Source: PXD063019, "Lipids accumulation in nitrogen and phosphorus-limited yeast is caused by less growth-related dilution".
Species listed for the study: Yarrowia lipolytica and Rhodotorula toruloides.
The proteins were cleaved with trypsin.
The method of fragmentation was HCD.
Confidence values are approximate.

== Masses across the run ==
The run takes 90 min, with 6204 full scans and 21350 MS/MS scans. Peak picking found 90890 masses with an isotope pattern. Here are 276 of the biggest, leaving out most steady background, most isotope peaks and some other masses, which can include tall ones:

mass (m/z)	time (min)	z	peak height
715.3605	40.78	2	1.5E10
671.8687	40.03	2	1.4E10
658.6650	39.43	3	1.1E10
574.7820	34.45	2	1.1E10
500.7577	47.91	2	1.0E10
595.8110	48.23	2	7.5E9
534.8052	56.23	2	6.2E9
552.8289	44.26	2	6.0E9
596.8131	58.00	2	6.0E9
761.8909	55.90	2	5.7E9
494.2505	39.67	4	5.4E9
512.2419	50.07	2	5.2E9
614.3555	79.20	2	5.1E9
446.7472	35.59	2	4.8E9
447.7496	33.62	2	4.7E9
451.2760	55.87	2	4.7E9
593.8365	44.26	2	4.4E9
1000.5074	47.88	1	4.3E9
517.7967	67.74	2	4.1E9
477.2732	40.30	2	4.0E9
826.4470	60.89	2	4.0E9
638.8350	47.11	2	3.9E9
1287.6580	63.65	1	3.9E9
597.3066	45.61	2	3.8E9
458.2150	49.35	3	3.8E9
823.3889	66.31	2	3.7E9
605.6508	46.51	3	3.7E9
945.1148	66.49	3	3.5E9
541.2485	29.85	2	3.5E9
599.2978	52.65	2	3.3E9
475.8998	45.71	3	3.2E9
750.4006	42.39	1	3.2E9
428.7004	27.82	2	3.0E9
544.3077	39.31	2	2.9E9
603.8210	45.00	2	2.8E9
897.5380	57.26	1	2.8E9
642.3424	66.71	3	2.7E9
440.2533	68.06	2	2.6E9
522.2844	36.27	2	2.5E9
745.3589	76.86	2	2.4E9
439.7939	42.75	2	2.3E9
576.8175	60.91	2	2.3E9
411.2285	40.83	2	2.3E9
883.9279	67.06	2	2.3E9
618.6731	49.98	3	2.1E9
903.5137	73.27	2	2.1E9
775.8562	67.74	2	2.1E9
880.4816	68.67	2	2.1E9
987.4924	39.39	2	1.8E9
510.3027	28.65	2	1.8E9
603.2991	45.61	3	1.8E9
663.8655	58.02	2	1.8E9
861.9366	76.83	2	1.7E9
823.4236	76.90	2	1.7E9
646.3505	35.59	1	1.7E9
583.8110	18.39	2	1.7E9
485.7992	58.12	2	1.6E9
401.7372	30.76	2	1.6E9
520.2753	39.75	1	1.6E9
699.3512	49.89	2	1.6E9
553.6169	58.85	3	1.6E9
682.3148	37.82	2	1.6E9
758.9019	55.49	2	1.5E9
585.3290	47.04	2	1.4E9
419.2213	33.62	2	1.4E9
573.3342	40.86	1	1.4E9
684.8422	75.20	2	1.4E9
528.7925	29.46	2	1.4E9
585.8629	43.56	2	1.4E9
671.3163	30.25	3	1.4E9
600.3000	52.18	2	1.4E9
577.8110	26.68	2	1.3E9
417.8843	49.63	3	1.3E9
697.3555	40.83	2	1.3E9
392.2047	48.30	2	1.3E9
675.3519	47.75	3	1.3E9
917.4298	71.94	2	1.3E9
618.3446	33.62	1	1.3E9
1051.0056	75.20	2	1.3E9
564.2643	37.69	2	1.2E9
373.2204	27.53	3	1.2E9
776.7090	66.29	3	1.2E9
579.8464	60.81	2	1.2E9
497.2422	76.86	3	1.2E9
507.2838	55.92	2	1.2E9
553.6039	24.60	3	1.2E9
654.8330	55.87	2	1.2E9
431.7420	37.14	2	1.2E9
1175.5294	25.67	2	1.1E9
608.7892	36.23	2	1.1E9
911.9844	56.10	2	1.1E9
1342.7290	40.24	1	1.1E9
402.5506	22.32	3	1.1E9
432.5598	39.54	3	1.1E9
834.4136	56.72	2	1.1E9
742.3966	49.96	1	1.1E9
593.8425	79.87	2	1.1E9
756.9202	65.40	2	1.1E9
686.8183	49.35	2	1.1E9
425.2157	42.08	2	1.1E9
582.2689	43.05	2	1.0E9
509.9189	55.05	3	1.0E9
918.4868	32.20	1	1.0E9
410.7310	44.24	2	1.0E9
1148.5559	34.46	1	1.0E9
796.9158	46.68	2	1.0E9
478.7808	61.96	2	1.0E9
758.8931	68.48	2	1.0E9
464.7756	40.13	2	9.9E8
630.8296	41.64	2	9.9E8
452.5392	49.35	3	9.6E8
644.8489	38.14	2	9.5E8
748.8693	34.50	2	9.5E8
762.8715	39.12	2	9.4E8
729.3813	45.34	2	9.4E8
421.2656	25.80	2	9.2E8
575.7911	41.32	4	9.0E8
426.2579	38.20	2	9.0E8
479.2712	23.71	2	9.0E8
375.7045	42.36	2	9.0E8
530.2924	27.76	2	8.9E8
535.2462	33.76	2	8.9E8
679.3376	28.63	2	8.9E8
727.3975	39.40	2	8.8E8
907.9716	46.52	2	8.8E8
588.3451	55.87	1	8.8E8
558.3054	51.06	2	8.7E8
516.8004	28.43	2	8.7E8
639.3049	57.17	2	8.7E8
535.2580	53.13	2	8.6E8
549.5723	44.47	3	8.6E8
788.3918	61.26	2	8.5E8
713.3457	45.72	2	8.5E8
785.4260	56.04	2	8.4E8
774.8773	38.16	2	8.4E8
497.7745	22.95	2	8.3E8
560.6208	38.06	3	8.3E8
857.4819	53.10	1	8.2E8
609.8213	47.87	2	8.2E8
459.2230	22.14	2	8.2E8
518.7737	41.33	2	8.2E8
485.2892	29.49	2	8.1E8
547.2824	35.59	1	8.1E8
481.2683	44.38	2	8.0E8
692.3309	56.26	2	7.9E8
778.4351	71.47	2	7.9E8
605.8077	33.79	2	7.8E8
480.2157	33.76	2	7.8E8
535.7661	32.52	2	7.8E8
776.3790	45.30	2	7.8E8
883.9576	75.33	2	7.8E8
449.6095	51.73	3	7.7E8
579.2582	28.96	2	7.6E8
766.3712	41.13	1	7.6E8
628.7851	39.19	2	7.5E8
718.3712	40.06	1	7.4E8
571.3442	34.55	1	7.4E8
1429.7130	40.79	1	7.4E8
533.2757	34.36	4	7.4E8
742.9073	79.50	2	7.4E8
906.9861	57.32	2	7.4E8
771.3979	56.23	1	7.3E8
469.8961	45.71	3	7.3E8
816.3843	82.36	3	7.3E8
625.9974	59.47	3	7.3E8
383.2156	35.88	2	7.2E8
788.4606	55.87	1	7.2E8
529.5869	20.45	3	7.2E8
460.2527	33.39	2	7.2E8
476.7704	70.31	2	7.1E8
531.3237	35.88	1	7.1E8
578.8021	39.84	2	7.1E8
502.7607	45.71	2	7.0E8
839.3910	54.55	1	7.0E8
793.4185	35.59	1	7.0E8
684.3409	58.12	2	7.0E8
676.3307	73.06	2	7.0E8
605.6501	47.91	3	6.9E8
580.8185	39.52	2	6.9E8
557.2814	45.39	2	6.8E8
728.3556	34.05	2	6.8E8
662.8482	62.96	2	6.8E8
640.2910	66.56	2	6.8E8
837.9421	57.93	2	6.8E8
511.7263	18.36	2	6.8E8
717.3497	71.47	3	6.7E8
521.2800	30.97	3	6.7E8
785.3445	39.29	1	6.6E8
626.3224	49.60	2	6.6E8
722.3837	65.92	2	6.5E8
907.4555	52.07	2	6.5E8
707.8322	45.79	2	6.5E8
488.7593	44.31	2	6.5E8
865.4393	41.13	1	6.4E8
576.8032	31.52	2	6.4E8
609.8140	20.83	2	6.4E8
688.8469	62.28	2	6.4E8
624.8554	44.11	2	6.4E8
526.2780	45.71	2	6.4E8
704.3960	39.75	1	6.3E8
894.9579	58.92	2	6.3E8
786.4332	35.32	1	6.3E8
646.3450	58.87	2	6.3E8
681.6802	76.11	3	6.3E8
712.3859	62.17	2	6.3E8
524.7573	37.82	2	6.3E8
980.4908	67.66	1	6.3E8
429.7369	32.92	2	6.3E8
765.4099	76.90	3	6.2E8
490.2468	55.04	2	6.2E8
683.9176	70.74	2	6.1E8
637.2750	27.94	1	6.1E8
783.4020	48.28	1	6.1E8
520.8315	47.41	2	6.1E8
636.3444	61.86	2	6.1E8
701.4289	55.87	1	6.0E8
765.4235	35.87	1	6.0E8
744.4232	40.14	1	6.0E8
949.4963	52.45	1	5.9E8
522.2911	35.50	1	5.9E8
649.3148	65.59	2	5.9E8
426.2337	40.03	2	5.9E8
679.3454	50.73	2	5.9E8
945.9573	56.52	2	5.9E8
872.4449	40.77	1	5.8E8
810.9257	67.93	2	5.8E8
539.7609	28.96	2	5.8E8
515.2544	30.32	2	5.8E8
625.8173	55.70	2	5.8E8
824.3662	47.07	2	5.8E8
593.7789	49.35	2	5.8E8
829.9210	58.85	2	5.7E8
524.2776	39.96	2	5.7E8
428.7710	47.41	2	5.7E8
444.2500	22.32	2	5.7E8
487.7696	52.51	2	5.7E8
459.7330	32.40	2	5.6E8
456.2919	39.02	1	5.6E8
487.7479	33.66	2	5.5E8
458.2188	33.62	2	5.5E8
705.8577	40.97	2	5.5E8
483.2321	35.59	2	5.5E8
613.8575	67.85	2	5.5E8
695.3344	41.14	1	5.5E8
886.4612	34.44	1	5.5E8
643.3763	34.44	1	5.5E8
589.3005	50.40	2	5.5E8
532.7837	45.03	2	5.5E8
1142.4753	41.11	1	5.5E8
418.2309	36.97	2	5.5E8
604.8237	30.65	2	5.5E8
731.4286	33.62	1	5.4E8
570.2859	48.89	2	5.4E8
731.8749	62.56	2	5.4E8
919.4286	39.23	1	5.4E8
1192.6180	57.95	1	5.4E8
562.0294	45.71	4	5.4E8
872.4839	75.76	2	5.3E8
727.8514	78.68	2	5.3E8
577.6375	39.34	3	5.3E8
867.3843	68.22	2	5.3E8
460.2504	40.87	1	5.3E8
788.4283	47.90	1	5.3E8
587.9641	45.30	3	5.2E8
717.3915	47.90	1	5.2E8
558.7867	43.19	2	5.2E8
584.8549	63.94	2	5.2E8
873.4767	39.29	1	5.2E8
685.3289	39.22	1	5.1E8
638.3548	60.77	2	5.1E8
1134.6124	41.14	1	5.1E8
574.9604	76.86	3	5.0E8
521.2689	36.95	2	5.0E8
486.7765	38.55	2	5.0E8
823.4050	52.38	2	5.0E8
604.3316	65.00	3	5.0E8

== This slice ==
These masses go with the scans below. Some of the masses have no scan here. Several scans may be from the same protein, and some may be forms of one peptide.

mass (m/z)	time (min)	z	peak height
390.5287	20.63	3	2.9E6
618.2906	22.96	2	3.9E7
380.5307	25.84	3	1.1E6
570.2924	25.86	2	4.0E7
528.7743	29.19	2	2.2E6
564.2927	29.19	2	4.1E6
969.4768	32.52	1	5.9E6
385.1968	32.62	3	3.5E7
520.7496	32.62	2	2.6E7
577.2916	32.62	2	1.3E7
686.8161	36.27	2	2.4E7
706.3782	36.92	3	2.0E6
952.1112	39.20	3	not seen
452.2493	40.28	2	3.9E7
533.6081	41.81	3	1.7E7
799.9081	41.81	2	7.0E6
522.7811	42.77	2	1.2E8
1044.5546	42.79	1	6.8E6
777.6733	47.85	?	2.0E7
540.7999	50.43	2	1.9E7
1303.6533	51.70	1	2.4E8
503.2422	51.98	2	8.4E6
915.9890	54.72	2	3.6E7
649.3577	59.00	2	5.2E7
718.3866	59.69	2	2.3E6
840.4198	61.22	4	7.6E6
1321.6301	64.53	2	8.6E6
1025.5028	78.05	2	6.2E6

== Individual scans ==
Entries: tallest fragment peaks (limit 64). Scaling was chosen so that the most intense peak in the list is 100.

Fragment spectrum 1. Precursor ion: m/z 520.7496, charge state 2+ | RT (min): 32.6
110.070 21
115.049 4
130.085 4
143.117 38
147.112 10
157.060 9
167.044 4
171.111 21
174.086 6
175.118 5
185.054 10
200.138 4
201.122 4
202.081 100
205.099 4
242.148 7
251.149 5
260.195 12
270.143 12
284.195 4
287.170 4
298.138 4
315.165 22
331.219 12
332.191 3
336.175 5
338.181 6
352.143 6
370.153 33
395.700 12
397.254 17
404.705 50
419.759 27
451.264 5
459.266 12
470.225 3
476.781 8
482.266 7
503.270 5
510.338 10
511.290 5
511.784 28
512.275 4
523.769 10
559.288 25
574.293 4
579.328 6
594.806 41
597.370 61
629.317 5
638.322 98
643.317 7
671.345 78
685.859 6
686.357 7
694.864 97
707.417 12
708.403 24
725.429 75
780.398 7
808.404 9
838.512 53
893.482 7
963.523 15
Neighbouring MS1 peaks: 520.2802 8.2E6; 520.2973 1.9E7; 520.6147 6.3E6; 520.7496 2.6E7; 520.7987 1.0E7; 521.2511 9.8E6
Annotation: 175.118 y1 +R | 459.266 y5 | 574.293 y6 +D | 671.345 y7 +P | 336.175 y7^2 | 808.404 y8 +H | 404.705 y8^2 | 470.225 y9^2 +M | 370.153 b3 +TMH | 395.700 y8-H2O^2 | 352.143 b3-H2O | 205.099 a2 | 110.070 imm(H)
Peptide: TMHPDGGLGR
Posterior probability: 99%
Other contenders: none in contention
From: RHTO0S10e04544g1_1 (RHTO0S_10e04544g, A0A061B6P9)

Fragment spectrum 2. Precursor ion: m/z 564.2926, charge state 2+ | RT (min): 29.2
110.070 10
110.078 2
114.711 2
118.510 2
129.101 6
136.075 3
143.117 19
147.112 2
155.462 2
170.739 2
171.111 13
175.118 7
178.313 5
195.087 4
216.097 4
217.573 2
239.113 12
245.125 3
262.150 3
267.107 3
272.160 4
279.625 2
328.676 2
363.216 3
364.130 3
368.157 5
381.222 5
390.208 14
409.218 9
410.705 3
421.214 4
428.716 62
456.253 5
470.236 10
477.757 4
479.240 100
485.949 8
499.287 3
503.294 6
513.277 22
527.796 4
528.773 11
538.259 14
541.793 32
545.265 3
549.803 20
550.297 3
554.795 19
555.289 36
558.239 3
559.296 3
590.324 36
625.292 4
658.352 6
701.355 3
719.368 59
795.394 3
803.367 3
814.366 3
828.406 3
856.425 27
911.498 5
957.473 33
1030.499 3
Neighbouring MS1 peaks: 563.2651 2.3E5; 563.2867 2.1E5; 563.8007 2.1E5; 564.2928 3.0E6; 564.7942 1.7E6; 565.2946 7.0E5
Annotation: 175.118 y1 +R | 262.150 y2 +S | 390.208 y4 +GA | 503.294 y5 +L | 590.324 y6 +S | 719.368 y7 +E | 856.425 y8 +H | 428.716 y8^2 | 957.473 y9 +T | 479.240 y9^2 | 528.773 y10^2 +V | 171.111 b2 +AV | 272.160 b3 +T | 409.218 b4 +H | 538.259 b5 +E | 625.292 b6 +S | 795.394 b8 +LG | 245.125 y2-NH3 | 701.355 y7-H2O | 470.236 y9-H2O^2 | 143.117 a2 | 381.222 a4 | 555.289 p-H2O^2 | 216.097 internal-GAS | 239.113 internal-TH | 267.107 internal-HE | 368.157 internal-THE | 110.070 imm(H)
Peptide: AVTHESLGASR
Posterior probability: 99%
Other contenders: none in contention
From: Uncharacterized protein (AAT19DRAFT_14817, A0A2T0A8X5)

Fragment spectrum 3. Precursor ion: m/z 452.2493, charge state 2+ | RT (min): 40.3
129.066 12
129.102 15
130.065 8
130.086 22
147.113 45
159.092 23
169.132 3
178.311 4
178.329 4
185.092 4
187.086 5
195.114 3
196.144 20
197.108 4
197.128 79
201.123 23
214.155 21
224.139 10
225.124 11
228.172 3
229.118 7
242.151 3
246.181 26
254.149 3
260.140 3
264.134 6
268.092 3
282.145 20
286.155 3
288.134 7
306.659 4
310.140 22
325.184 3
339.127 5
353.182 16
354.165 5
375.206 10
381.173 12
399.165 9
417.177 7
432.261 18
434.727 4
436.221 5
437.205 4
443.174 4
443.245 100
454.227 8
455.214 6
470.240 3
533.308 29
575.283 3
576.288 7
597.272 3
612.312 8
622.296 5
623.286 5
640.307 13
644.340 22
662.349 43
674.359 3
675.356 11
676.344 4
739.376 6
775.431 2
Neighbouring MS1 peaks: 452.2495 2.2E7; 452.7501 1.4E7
Annotation: 147.113 y1 +K | 246.181 y2 +V | 432.261 y3 +W | 533.308 y4 +T | 662.349 y5 +E | 775.431 y6 +I | 242.151 b2 +QI | 129.102 y1-H2O | 130.086 y1-NH3 | 228.172 y2-H2O | 644.340 y5-H2O | 224.139 b2-H2O | 225.124 b2-NH3 | 353.182 b3-H2O | 354.165 b3-NH3 | 454.227 b4-H2O | 455.214 b4-NH3 | 640.307 b5-H2O | 739.376 b6-H2O | 214.155 a2 | 443.245 p-H2O^2 | 260.140 internal-TW-CO | 286.155 internal-WV | 288.134 internal-TW | 399.165 internal-ETW-H2O | 417.177 internal-ETW | 159.092 imm(W)
Peptide: QIETWVK
Posterior probability: 99%
Other contenders: none in contention
From: Class E vacuolar protein-sorting machinery protein HSE1 (FGENESH: predicted gene_1.808, A0A0K3C8K1)

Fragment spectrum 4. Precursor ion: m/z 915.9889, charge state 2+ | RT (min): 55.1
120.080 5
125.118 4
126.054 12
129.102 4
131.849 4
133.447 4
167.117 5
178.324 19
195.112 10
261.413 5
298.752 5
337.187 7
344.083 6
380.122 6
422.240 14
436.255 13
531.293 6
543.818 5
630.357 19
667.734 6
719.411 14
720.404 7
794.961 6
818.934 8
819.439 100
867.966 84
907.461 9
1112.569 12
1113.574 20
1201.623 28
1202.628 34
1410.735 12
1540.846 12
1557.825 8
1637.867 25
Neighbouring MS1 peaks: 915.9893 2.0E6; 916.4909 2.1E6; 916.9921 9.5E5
Annotation: 422.240 y3 +FQK | 719.411 y6 +PTV | 1201.623 y11 | 818.934 y16^2 | 195.112 b2 +PP | 531.293 b6 | 630.357 b7 +V | 1112.569 b12 | 129.102 y1-H2O | 167.117 a2 | 907.461 p-NH3^2 | 337.187 internal-PPAA | 436.255 internal-PPAAV | 120.080 imm(F) | 1202.628 y11 M+1
Peptide: PPPPAAVPGAQEPTVFQK
Posterior probability: 90%
Other contenders: none in contention
From: Mitochondrial genome maintenance protein (Rt10032_c07g3325, A0A511KG14)

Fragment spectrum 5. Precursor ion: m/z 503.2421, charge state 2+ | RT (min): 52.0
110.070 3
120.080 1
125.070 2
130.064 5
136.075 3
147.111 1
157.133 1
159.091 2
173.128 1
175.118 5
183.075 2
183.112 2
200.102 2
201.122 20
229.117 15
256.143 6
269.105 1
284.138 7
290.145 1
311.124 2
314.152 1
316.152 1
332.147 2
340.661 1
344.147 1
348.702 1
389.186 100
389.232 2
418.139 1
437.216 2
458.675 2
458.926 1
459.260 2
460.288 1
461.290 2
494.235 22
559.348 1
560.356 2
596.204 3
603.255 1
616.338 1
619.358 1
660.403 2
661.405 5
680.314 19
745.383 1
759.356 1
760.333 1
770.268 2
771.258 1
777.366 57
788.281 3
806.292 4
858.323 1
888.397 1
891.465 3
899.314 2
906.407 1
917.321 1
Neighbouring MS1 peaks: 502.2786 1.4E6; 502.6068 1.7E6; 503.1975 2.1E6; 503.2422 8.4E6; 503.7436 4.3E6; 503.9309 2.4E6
Annotation: 175.118 y1 +R | 290.145 y2 +D | 437.216 y3 +F | 494.235 y4 +G | 680.314 y5 +W | 340.661 y5^2 | 777.366 y6 +P | 389.186 y6^2 | 906.407 y7 +E | 229.117 b2 +VE | 332.147 y5-NH3^2 | 759.356 y6-H2O | 760.333 y6-NH3 | 888.397 y7-H2O | 201.122 a2 | 256.143 internal-PW-CO | 284.138 internal-PW | 603.255 internal-PWGFD | 120.080 imm(F) | 159.091 imm(W)
Peptide: VEPWGFDR
Posterior probability: 99%
Other contenders: none in contention
From: Golgi-body localization protein domain-domain containing protein (FGENESH: predicted gene_14.17, A0A0K3CTQ6)

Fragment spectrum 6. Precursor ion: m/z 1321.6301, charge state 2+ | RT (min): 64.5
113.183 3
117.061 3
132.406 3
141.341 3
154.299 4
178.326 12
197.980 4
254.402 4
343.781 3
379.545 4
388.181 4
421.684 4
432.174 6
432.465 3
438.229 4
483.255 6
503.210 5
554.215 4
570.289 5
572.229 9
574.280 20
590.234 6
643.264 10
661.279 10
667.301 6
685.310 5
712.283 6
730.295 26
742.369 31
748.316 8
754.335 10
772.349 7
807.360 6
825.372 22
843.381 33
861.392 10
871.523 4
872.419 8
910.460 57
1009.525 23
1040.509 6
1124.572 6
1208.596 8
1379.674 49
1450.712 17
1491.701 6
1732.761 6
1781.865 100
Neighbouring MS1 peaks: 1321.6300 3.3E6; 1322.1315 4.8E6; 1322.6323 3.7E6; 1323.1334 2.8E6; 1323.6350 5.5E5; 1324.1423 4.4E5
Annotation: 574.280 y6 | 742.369 y8 +PA | 910.460 y10 +PA | 1009.525 y11 +V | 1379.674 y15 | 1450.712 y16 +A | 1781.865 y19 +PSF | 388.181 b5 | 503.210 b6 +D | 590.234 b7 +S | 661.279 b8 +A | 861.392 b10 +SI | 572.229 b7-H2O | 643.264 b8-H2O | 730.295 b9-H2O | 843.381 b10-H2O
Peptide: ASAASDSASIPSFAPSADVPAPAPADSGK
Posterior probability: 90%
Other contenders: none in contention
From: BY PROTMAP: gi|342318908|gb|EGU10864.1| RNA binding protein [Rhodotorula glutinis ATCC 204091] (FGENESH: predicted gene_15.205, A0A0K3CPZ8)

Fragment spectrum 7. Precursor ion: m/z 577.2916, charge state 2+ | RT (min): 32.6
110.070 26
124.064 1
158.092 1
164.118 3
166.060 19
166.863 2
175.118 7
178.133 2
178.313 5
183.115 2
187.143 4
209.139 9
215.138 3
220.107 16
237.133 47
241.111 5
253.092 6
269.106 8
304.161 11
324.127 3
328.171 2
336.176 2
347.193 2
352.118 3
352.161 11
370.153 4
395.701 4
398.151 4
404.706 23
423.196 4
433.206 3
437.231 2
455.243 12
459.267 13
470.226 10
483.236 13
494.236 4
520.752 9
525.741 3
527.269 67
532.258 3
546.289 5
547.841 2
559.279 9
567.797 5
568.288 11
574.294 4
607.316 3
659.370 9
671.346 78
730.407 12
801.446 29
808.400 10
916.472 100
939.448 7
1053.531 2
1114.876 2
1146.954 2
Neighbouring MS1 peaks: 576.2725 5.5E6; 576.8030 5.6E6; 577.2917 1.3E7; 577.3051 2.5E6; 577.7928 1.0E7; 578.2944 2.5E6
Annotation: 175.118 y1 +R | 459.267 y5 | 574.294 y6 +D | 671.346 y7 +P | 336.176 y7^2 | 808.400 y8 +H | 404.706 y8^2 | 939.448 y9 +M | 470.226 y9^2 | 520.752 y10^2 +T | 215.138 b2 +LT | 483.236 b4 +MH | 158.092 y1-NH3 | 395.701 y8-H2O^2 | 328.171 b3-H2O | 187.143 a2 | 455.243 a4 | 568.288 p-H2O^2 | 370.153 internal-TMH | 110.070 imm(H)
Peptide: LTMHPDGGLGR
Posterior probability: 50%
Other contenders: ITMHPDGGLGR, probability 50%
From: RHTO0S10e04544g1_1 (RHTO0S_10e04544g, A0A061B6P9)
Probably mixed in: VHDAALLEER, 2+, precursor 576.80. Ions: 237.133 b2 | 304.161 y2 | 352.161 b3 | 423.196 b4 | 433.206 y3 | 494.236 b5 | 546.289 y4 | 607.316 b6 | 659.370 y5 | 730.407 y6 | 801.446 y7 | 916.472 y8 | 1053.531 y9

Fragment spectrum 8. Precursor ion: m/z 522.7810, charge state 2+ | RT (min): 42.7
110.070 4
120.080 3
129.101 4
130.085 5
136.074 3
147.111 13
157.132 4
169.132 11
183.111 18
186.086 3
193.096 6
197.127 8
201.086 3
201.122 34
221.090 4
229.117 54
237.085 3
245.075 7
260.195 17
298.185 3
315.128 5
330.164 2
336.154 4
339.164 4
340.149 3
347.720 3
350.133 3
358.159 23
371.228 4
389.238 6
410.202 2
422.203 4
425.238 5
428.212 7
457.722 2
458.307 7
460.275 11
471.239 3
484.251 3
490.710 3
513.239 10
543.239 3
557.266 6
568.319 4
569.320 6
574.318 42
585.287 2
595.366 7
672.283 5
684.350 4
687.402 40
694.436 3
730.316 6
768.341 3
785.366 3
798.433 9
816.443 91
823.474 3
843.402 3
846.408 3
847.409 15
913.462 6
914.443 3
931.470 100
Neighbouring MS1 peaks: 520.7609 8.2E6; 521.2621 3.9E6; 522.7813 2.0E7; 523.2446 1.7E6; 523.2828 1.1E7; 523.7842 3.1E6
Annotation: 147.111 y1 +K | 260.195 y2 +I | 389.238 y3 +E | 460.275 y4 +A | 574.318 y5 +N | 687.402 y6 +L | 816.443 y7 +E | 931.470 y8 +D | 229.117 b2 +LD | 358.159 b3 +E | 471.239 b4 +L | 585.287 b5 +N | 785.366 b7 +AE | 129.101 y1-H2O | 130.085 y1-NH3 | 371.228 y3-H2O | 798.433 y7-H2O | 913.462 y8-H2O | 914.443 y8-NH3 | 457.722 y8-NH3^2 | 340.149 b3-H2O | 768.341 b7-NH3 | 201.122 a2 | 330.164 a3 | 186.086 internal-NA | 201.086 internal-AE | 245.075 internal-DE | 315.128 internal-NAE | 428.212 internal-ELNA
Peptide: LDELNAEIK
Posterior probability: 99%
Other contenders: none in contention
From: Uncharacterized protein (Rt10032_c14g5352, A0A511KN56)

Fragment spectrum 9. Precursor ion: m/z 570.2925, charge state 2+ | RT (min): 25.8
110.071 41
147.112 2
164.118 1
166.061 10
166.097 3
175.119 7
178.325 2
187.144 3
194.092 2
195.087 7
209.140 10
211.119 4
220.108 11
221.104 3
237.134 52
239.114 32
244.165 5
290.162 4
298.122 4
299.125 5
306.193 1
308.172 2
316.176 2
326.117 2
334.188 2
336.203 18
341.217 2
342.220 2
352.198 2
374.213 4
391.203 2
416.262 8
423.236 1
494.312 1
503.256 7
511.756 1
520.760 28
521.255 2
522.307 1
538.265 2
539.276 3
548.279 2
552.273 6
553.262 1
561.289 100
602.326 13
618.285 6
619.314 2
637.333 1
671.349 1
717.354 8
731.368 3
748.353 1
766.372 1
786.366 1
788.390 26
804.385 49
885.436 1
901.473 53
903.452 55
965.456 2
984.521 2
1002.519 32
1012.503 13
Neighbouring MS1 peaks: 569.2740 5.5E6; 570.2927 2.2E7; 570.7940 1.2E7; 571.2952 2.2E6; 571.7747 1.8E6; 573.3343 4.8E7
Annotation: 175.119 y1 +R | 374.213 y3 +AQ | 503.256 y4 +E | 618.285 y5 +D | 731.368 y6 +I | 788.390 y7 +G | 901.473 y8 +I | 1002.519 y9 +T | 239.114 b2 +HT | 352.198 b3 +I | 522.307 b5 +GI | 637.333 b6 +D | 766.372 b7 +E | 221.104 b2-H2O | 334.188 b3-H2O | 619.314 b6-H2O | 211.119 a2 | 561.289 p-H2O^2 | 110.071 imm(H)
Peptide: HTIGIDEAQR
Posterior probability: 99%
Other contenders: none in contention
From: Golgi-body localization protein domain-domain containing protein (FGENESH: predicted gene_14.17, A0A0K3CTQ6)

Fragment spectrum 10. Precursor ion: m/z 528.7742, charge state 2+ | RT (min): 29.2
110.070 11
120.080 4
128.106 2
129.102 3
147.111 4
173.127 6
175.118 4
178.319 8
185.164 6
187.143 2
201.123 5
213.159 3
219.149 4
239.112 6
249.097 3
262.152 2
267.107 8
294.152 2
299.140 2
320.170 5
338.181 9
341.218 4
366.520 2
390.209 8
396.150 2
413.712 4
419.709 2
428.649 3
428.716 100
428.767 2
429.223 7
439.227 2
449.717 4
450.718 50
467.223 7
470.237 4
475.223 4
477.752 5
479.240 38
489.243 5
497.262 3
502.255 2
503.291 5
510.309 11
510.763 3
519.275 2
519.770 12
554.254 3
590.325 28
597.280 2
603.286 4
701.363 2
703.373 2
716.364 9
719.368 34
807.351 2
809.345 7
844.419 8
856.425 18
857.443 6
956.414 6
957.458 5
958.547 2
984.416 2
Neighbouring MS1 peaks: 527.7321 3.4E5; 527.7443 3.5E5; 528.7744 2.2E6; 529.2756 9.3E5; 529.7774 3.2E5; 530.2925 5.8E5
Relative to scan 2, the neutral mass is about 71.04 Da lighter. The two peak together, so the shorter may have broken off the longer in the ion source. The peaks in common include scan 2's y2, y4, y5, y6, y7, y8, y8^2 and y9^2. Moved by the same mass: scan 2's b3 to 201.123 (b2 here), b4 to 338.181 (b3 here), b5 to 467.223 (b4 here), b6 to 554.254 (b5 here).
Annotation: 175.118 y1 +R | 262.152 y2 +S | 390.209 y4 +GA | 503.291 y5 +L | 590.325 y6 +S | 719.368 y7 +E | 856.425 y8 +H | 428.716 y8^2 | 479.240 y9^2 +T | 201.123 b2 +VT | 338.181 b3 +H | 467.223 b4 +E | 554.254 b5 +S | 419.709 y8-H2O^2 | 470.237 y9-H2O^2 | 320.170 b3-H2O | 173.127 a2 | 439.227 a4 | 519.770 p-H2O^2 | 239.112 internal-TH | 249.097 internal-HE-H2O | 267.107 internal-HE | 110.070 imm(H)
Peptide: VTHESLGASR
Posterior probability: 99%
Other contenders: none in contention
From: Uncharacterized protein (AAT19DRAFT_14817, A0A2T0A8X5)

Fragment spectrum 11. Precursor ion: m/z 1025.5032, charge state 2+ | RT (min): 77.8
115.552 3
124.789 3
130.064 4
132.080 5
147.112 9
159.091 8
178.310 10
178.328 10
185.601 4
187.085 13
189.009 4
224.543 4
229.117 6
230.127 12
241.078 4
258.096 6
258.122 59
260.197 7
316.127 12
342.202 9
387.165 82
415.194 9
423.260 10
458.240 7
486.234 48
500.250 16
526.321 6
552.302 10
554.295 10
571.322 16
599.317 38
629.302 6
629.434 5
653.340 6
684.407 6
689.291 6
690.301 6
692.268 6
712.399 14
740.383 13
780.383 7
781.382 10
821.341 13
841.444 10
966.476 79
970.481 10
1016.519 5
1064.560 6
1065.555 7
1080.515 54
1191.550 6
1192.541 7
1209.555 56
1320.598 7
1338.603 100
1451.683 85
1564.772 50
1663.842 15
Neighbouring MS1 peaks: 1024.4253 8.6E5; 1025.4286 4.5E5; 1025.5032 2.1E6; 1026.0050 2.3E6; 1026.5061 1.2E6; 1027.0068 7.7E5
Annotation: 147.112 y1 +K | 1080.515 y10 | 1209.555 y11 +E | 1338.603 y12 +E | 1451.683 y13 +L | 599.317 b5 | 712.399 b6 +L | 841.444 b7 +E | 970.481 b8 +E | 1191.550 y11-H2O | 1192.541 y11-NH3 | 1320.598 y12-H2O
Peptide: EAIRELEETLEMDLSSGK
Posterior probability: 80%
Other contenders: none in contention
From: Haloacid dehalogenase-like hydrolase (Rt10032_c18g6063, A0A511KQ97), if the peptide is right

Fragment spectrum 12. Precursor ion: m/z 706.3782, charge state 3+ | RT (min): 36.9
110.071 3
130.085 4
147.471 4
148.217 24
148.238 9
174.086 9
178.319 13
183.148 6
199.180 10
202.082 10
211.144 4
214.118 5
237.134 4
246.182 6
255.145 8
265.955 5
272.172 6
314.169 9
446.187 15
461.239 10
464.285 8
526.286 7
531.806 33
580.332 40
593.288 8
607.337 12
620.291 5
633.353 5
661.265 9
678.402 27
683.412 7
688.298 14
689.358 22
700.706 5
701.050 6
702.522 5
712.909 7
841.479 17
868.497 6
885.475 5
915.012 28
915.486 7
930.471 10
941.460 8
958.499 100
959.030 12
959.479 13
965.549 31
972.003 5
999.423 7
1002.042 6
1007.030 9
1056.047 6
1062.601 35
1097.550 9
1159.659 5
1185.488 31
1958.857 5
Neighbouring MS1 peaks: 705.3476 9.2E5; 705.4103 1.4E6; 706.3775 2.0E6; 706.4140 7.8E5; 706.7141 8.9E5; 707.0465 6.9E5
Annotation: nothing assigned
Peptide: unassigned

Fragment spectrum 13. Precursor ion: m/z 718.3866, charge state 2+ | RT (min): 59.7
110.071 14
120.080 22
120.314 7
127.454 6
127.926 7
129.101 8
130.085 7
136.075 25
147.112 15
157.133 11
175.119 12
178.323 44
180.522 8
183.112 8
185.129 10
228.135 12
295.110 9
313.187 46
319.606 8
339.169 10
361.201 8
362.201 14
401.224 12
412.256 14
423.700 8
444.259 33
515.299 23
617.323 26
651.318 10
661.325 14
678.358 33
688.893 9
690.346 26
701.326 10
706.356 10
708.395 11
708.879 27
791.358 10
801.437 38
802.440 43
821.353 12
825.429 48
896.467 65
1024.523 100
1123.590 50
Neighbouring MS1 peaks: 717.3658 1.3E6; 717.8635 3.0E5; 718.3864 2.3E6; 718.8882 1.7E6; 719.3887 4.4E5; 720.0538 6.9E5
Annotation: 175.119 y1 +R | 444.259 y4 +PTA | 515.299 y5 +A | 678.358 y6 +Y | 825.429 y7 +F | 896.467 y8 +A | 1024.523 y9 +Q | 1123.590 y10 +V | 185.129 b2 +AL | 313.187 b3 +Q | 412.256 b4 +V | 661.325 y6-NH3 | 617.323 y11-H2O^2 | 157.133 a2 | 228.135 internal-QV | 120.080 imm(F) | 136.075 imm(Y)
Peptide: ALQVQAFYAPTAR
Posterior probability: 99%
Other contenders: none in contention
From: RHTO0S03e04060g1_1 (RHTO0S_03e04060g, A0A061ALV1)

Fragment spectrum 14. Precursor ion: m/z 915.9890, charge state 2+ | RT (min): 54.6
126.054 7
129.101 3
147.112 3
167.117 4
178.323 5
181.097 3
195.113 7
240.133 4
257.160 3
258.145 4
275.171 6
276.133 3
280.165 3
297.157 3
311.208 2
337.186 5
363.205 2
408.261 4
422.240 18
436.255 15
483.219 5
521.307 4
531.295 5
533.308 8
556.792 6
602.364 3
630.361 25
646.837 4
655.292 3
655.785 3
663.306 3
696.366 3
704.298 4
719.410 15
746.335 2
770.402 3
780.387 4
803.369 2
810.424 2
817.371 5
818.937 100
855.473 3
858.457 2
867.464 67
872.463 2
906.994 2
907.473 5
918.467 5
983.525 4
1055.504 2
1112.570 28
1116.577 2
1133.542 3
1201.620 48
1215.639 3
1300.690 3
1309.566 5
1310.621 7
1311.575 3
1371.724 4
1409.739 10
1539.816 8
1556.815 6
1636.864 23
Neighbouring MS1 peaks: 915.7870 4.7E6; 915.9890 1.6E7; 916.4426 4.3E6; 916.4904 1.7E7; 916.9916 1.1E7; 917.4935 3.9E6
The same precursor as scan 4. Shared peaks include that scan's b2, b6, b7, b12, y3, y6, y11 and y16^2.
Annotation: 147.112 y1 +K | 275.171 y2 +Q | 422.240 y3 +F | 521.307 y4 +V | 719.410 y6 +PT | 1201.620 y11 | 1300.690 y12 +V | 1371.724 y13 +A | 1539.816 y15 +PA | 770.402 y15^2 | 1636.864 y16 +P | 818.937 y16^2 | 867.464 y17^2 +P | 195.113 b2 +PP | 531.295 b6 | 630.361 b7 +V | 855.473 b10 +PGA | 983.525 b11 +Q | 1112.570 b12 +E | 1409.739 b15 +PTV | 1556.815 b16 +F | 129.101 y1-H2O | 257.160 y2-H2O | 258.145 y2-NH3 | 810.424 y16-NH3^2 | 858.457 y17-H2O^2 | 167.117 a2 | 602.364 a7 | 906.994 p-H2O^2 | 907.473 p-NH3^2 | 240.133 internal-PAA | 276.133 internal-FQ | 337.186 internal-PPAA | 363.205 internal-PPPA | 436.255 internal-PPAAV | 483.219 internal-PGAQE | 533.308 internal-PPPAAV
Peptide: PPPPAAVPGAQEPTVFQK
Posterior probability: 99%
Other contenders: none in contention
From: Mitochondrial genome maintenance protein (Rt10032_c07g3325, A0A511KG14)

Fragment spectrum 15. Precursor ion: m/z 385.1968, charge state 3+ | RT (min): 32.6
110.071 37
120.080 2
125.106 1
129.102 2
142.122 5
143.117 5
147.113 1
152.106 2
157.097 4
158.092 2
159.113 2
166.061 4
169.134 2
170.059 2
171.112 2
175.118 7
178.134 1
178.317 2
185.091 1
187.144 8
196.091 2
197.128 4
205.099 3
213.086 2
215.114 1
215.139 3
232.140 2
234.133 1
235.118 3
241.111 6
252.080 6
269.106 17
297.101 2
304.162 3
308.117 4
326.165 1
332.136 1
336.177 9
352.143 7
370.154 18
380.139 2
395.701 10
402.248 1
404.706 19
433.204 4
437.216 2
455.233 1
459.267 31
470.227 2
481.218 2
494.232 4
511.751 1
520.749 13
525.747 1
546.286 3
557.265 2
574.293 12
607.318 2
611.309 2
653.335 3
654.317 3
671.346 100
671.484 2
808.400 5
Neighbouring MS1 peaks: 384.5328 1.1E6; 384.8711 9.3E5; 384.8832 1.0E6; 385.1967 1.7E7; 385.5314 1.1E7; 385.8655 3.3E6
Annotation: 175.118 y1 +R | 232.140 y2 +G | 402.248 y4 +GL | 459.267 y5 +G | 574.293 y6 +D | 671.346 y7 +P | 336.177 y7^2 | 808.400 y8 +H | 404.706 y8^2 | 470.227 y9^2 +M | 520.749 y10^2 +T | 215.139 b2 +LT | 158.092 y1-NH3 | 215.114 y2-NH3 | 557.265 y6-NH3 | 653.335 y7-H2O | 654.317 y7-NH3 | 395.701 y8-H2O^2 | 197.128 b2-H2O | 187.144 a2 | 143.117 internal-GL-CO | 171.112 internal-GL | 185.091 internal-PD-CO | 213.086 internal-PD | 235.118 internal-HP | 241.111 internal-MH-CO | 269.106 internal-MH | 352.143 internal-TMH-H2O | 370.154 internal-TMH | 110.071 imm(H)
Peptide: LTMHPDGGLGR
Posterior probability: 50%
Other contenders: ITMHPDGGLGR, probability 50%
From: RHTO0S10e04544g1_1 (RHTO0S_10e04544g, A0A061B6P9)

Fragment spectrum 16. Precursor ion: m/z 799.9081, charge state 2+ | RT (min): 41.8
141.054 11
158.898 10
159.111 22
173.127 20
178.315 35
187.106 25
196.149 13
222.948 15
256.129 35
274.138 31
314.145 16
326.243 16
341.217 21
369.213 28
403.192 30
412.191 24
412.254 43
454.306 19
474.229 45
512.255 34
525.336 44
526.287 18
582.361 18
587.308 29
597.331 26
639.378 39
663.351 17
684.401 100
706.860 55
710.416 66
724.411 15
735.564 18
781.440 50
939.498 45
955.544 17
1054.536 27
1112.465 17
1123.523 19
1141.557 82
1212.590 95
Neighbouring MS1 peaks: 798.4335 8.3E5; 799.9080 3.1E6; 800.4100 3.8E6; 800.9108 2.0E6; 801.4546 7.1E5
Annotation: 512.255 y5 | 724.411 y7 +LV | 939.498 y10 +GSA | 1054.536 y11 +D | 1141.557 y12 +S | 1212.590 y13 +A | 663.351 y14^2 +I | 706.860 y15^2 +S | 187.106 b2 +SV | 274.138 b3 +S | 256.129 b3-H2O | 369.213 b4-H2O | 159.111 a2 | 341.217 internal-ALVG
Peptide: SVSIASDGSALVGGNHK
Posterior probability: 99%
Other contenders: none in contention
From: RHTO0S14e05116g1_1 (FGENESH: predicted gene_2.709, A0A061BDW3)

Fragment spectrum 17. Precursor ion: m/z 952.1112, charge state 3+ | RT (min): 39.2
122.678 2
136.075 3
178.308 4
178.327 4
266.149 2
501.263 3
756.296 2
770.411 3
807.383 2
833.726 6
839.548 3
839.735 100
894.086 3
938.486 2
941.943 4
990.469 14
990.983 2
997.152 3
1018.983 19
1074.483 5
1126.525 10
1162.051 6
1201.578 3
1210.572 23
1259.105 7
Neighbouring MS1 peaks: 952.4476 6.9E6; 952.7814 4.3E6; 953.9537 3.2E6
Annotation: 941.943 y17^2 | 990.469 y18^2 +P | 1018.983 y19^2 +G | 1126.525 y21^2 +SQ | 1162.051 y22^2 +A | 1210.572 y23^2 +P | 1259.105 y24^2 +P | 839.735 y24^3 | 894.086 y25^3 +Y | 807.383 y14-H2O^2 | 1074.483 y20-NH3^2 | 1201.578 y23-H2O^2 | 266.149 internal-PPA | 136.075 imm(Y)
Peptide: SSYPPASQGPPPGAGEQLSAEEEEQRR
Posterior probability: 90%
Other contenders: none in contention
From: Class E vacuolar protein-sorting machinery protein HSE1 (FGENESH: predicted gene_1.808, A0A0K3C8K1)

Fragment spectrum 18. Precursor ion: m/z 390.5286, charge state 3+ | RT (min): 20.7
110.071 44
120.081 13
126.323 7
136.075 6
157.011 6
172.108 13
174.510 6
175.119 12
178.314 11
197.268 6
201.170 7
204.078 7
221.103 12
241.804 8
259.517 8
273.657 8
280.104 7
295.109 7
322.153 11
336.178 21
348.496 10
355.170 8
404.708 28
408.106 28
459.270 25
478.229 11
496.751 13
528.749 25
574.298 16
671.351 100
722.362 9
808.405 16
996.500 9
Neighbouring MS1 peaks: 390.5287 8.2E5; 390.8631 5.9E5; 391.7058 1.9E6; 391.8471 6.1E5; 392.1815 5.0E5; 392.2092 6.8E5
Annotation: 175.119 y1 +R | 459.270 y5 | 574.298 y6 +D | 671.351 y7 +P | 336.178 y7^2 | 808.405 y8 +H | 404.708 y8^2 | 478.229 y9^2 +M[Oxidation] | 528.749 y10^2 +T | 496.751 y10-CH4SO^2 | 110.071 imm(H)
Peptide: LTM[Oxidation]HPDGGLGR
Posterior probability: 50%
Other contenders: ITM[Oxidation]HPDGGLGR, probability 50%
From: RHTO0S10e04544g1_1 (RHTO0S_10e04544g, A0A061B6P9)

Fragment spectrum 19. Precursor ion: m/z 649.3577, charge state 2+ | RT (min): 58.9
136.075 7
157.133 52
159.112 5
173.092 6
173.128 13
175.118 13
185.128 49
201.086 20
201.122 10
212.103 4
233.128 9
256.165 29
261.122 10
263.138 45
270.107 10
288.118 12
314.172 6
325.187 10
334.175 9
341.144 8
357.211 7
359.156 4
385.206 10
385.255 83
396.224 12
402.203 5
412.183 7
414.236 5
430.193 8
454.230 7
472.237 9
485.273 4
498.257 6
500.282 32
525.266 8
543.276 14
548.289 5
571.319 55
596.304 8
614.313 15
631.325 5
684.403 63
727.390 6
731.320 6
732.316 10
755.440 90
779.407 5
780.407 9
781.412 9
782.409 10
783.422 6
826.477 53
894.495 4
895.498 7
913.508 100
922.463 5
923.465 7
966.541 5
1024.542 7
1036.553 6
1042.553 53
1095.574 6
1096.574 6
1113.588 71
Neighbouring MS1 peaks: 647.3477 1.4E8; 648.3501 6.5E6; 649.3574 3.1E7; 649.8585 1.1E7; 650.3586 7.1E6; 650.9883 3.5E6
Annotation: 175.118 y1 +R | 385.255 y3 +PL | 500.282 y4 +D | 571.319 y5 +A | 684.403 y6 +L | 755.440 y7 +A | 826.477 y8 +A | 913.508 y9 +S | 1042.553 y10 +E | 1113.588 y11 +A | 185.128 b2 +AL | 256.165 b3 +A | 385.206 b4 +E | 472.237 b5 +S | 543.276 b6 +A | 614.313 b7 +A | 727.390 b8 +L | 895.498 y9-H2O | 1024.542 y10-H2O | 1095.574 y11-H2O | 548.289 y11-H2O^2 | 454.230 b5-H2O | 525.266 b6-H2O | 596.304 b7-H2O | 157.133 a2 | 357.211 a4 | 173.092 internal-AE-CO | 201.086 internal-AE | 270.107 internal-AES-H2O | 288.118 internal-AES | 314.172 internal-LAE | 359.156 internal-AESA | 1096.574 y11-H2O M+1
Peptide: ALAESAALADPLR
Posterior probability: 99%
Other contenders: none in contention
From: Class E vacuolar protein-sorting machinery protein HSE1 (FGENESH: predicted gene_1.808, A0A0K3C8K1)

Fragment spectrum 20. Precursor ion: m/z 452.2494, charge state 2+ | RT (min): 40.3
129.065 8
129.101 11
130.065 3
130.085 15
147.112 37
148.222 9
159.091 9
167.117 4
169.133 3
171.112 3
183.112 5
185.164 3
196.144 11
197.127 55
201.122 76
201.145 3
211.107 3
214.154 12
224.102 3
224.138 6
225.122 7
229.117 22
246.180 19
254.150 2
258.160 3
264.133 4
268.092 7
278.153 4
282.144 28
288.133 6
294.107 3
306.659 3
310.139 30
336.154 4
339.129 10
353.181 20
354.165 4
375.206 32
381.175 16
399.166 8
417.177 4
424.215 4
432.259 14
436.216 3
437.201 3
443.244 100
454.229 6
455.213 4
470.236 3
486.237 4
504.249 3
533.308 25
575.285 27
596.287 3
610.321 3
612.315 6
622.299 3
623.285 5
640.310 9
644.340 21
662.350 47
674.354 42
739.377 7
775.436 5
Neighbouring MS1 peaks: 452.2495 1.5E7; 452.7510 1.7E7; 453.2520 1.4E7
Same precursor as scan 3 and at about the same time. Recurring here: that scan's y1, y2, y3, y4, y5 and y6.
Annotation: 147.112 y1 +K | 246.180 y2 +V | 432.259 y3 +W | 533.308 y4 +T | 662.350 y5 +E | 775.436 y6 +I | 129.101 y1-H2O | 130.085 y1-NH3 | 644.340 y5-H2O | 224.138 b2-H2O | 225.122 b2-NH3 | 353.181 b3-H2O | 354.165 b3-NH3 | 454.229 b4-H2O | 455.213 b4-NH3 | 640.310 b5-H2O | 739.377 b6-H2O | 214.154 a2 | 443.244 p-H2O^2 | 288.133 internal-TW | 399.166 internal-ETW-H2O | 417.177 internal-ETW | 159.091 imm(W)
Peptide: QIETWVK
Posterior probability: 99%
Other contenders: none in contention
From: Class E vacuolar protein-sorting machinery protein HSE1 (FGENESH: predicted gene_1.808, A0A0K3C8K1)

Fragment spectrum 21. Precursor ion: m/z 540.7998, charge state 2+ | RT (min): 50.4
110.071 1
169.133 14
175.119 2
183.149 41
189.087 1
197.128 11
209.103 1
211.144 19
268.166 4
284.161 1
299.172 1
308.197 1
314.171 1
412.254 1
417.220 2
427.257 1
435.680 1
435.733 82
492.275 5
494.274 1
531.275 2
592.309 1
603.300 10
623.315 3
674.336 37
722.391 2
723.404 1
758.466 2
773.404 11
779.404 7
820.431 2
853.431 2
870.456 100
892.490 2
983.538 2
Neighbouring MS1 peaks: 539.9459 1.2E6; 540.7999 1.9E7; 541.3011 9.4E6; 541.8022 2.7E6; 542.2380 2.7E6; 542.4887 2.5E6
Annotation: 175.119 y1 +R | 417.220 y3 +NQ | 603.300 y4 +W | 674.336 y5 +A | 773.404 y6 +V | 870.456 y7 +P | 435.733 y7^2 | 983.538 y8 +L | 492.275 y8^2 | 211.144 b2 +PL | 308.197 b3 +P | 853.431 y7-NH3 | 183.149 a2 | 169.133 internal-PV-CO | 197.128 internal-PV | 268.166 internal-PVA
Peptide: PLPVAWNQR
Posterior probability: 99%
Other contenders: none in contention
From: RHTO0S01e04896g1_1 (RHTO0S_01e04896g, A0A061ADP5)

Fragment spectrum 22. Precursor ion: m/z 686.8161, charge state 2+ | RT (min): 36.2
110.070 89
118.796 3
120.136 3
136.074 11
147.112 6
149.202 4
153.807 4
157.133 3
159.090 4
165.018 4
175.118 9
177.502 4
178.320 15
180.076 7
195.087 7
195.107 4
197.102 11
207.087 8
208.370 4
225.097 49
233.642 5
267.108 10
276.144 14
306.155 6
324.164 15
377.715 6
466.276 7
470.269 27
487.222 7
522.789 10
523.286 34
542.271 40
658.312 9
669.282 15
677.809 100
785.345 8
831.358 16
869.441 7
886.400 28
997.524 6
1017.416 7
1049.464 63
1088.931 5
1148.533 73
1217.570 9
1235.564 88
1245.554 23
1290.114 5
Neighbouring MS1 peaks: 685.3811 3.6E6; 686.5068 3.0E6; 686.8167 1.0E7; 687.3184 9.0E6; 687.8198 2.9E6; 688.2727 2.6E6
Annotation: 175.118 y1 +R | 542.271 y4 +FGY | 785.345 y6 +QD | 886.400 y7 +T | 1049.464 y8 +Y | 1148.533 y9 +V | 1235.564 y10 +S | 225.097 b2 +HS | 324.164 b3 +V | 487.222 b4 +Y | 831.358 b7 +TQD | 207.087 b2-H2O | 306.155 b3-H2O | 197.102 a2 | 677.809 p-H2O^2 | 110.070 imm(H) | 136.074 imm(Y)
Peptide: HSVYTQDFGYR
Posterior probability: 99%
Other contenders: none in contention
From: 3'-5' exonuclease domain-containing protein (AAT19DRAFT_14967, A0A2T0A9C9)

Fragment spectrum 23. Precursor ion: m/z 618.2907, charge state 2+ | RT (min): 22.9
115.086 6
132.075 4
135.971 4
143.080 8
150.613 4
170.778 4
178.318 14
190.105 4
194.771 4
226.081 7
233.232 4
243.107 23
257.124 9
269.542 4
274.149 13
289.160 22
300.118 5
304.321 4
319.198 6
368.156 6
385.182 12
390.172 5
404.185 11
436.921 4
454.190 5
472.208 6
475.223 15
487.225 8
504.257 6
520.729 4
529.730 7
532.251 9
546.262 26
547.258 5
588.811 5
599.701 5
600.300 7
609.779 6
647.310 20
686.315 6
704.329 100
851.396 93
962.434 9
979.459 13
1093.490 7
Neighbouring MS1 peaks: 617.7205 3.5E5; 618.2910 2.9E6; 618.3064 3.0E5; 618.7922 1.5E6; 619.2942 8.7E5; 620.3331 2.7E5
Annotation: 289.160 y3 +GGR | 404.185 y4 +D | 475.223 y5 +A | 546.262 y6 +A | 647.310 y7 +T | 704.329 y8 +G | 851.396 y9 +F | 979.459 y10 +Q | 1093.490 y11 +N | 547.258 y11^2 | 143.080 b2 +AA | 257.124 b3 +N | 385.182 b4 +Q | 532.251 b5 +F | 686.315 y8-H2O | 962.434 y10-NH3 | 368.156 b4-NH3 | 115.086 a2 | 504.257 a5 | 609.779 p-NH3^2 | 243.107 internal-NQ
Peptide: AANQFGTAADGGR
Posterior probability: 99%
Other contenders: none in contention
From: FGENESH: predicted gene_2.682 protein (FGENESH: predicted gene_2.682, A0A0K3CAI1)

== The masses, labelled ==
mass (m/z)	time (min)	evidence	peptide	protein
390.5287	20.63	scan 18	LTM[Oxidation]HPDGGLGR (I or L uncertain)	RHTO0S10e04544g1_1 (A0A061B6P9)
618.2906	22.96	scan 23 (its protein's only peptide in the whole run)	AANQFGTAADGGR	FGENESH: predicted gene_2.682 protein (A0A0K3CAI1) (rests on one peptide)
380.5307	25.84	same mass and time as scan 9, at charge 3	HTIGIDEAQR	Golgi-body localization protein domain-domain containing protein (A0A0K3CTQ6)
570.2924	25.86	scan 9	HTIGIDEAQR	Golgi-body localization protein domain-domain containing protein (A0A0K3CTQ6)
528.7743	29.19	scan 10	VTHESLGASR	Uncharacterized protein (A0A2T0A8X5)
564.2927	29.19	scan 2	AVTHESLGASR	Uncharacterized protein (A0A2T0A8X5)
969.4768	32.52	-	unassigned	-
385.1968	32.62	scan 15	LTMHPDGGLGR (I or L uncertain)	RHTO0S10e04544g1_1 (A0A061B6P9)
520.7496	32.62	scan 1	TMHPDGGLGR	RHTO0S10e04544g1_1 (A0A061B6P9)
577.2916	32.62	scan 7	LTMHPDGGLGR (I or L uncertain)	RHTO0S10e04544g1_1 (A0A061B6P9)
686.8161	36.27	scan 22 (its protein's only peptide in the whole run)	HSVYTQDFGYR	3'-5' exonuclease domain-containing protein (A0A2T0A9C9) (rests on one peptide)
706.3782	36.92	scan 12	unassigned	-
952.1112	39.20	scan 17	SSYPPASQGPPPGAGEQLSAEEEEQRR	Class E vacuolar protein-sorting machinery protein HSE1 (A0A0K3C8K1)
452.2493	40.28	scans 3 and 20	QIETWVK	Class E vacuolar protein-sorting machinery protein HSE1 (A0A0K3C8K1)
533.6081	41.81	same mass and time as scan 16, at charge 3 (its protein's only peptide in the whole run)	SVSIASDGSALVGGNHK	RHTO0S14e05116g1_1 (A0A061BDW3) (rests on one peptide)
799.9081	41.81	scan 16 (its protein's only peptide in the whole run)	SVSIASDGSALVGGNHK	RHTO0S14e05116g1_1 (A0A061BDW3) (rests on one peptide)
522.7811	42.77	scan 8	LDELNAEIK	Uncharacterized protein (A0A511KN56)
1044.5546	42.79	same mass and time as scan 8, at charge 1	LDELNAEIK	Uncharacterized protein (A0A511KN56)
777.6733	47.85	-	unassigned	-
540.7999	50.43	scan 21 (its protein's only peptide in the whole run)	PLPVAWNQR	RHTO0S01e04896g1_1 (A0A061ADP5) (rests on one peptide)
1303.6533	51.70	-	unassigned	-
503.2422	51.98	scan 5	VEPWGFDR	Golgi-body localization protein domain-domain containing protein (A0A0K3CTQ6)
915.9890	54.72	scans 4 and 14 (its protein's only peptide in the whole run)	PPPPAAVPGAQEPTVFQK	Mitochondrial genome maintenance protein (A0A511KG14) (rests on one peptide)
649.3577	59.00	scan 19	ALAESAALADPLR	Class E vacuolar protein-sorting machinery protein HSE1 (A0A0K3C8K1)
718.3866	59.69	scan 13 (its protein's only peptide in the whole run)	ALQVQAFYAPTAR	RHTO0S03e04060g1_1 (A0A061ALV1) (rests on one peptide)
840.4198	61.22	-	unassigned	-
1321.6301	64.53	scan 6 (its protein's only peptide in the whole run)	ASAASDSASIPSFAPSADVPAPAPADSGK	BY PROTMAP: gi|342318908|gb|EGU10864.1| RNA binding protein [Rhodotorula glutinis ATCC 204091] (A0A0K3CPZ8) (rests on one peptide)
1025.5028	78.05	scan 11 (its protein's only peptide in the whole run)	EAIRELEETLEMDLSSGK (uncertain)	Haloacid dehalogenase-like hydrolase (A0A511KQ97), if the peptide is right (rests on one peptide)

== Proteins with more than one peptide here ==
- Scans 1, 7, 15 and 18: 2 peptides of RHTO0S10e04544g1_1 (RHTO0S_10e04544g, A0A061B6P9). These scans cover residues 173-183 of its 599 residues.
- Scans 2 and 10: 2 peptides of Uncharacterized protein (AAT19DRAFT_14817, A0A2T0A8X5). These scans cover residues 232-242 of its 648 residues.
- Scans 3, 17, 19 and 20: 3 peptides of Class E vacuolar protein-sorting machinery protein HSE1 (FGENESH: predicted gene_1.808, A0A0K3C8K1). These scans cover residues 114-120, 171-183 and 454-480 of its 744 residues.
- Scans 5 and 9: 2 peptides of Golgi-body localization protein domain-domain containing protein (FGENESH: predicted gene_14.17, A0A0K3CTQ6). These scans cover residues 1420-1429 and 2506-2513 of its 3253 residues.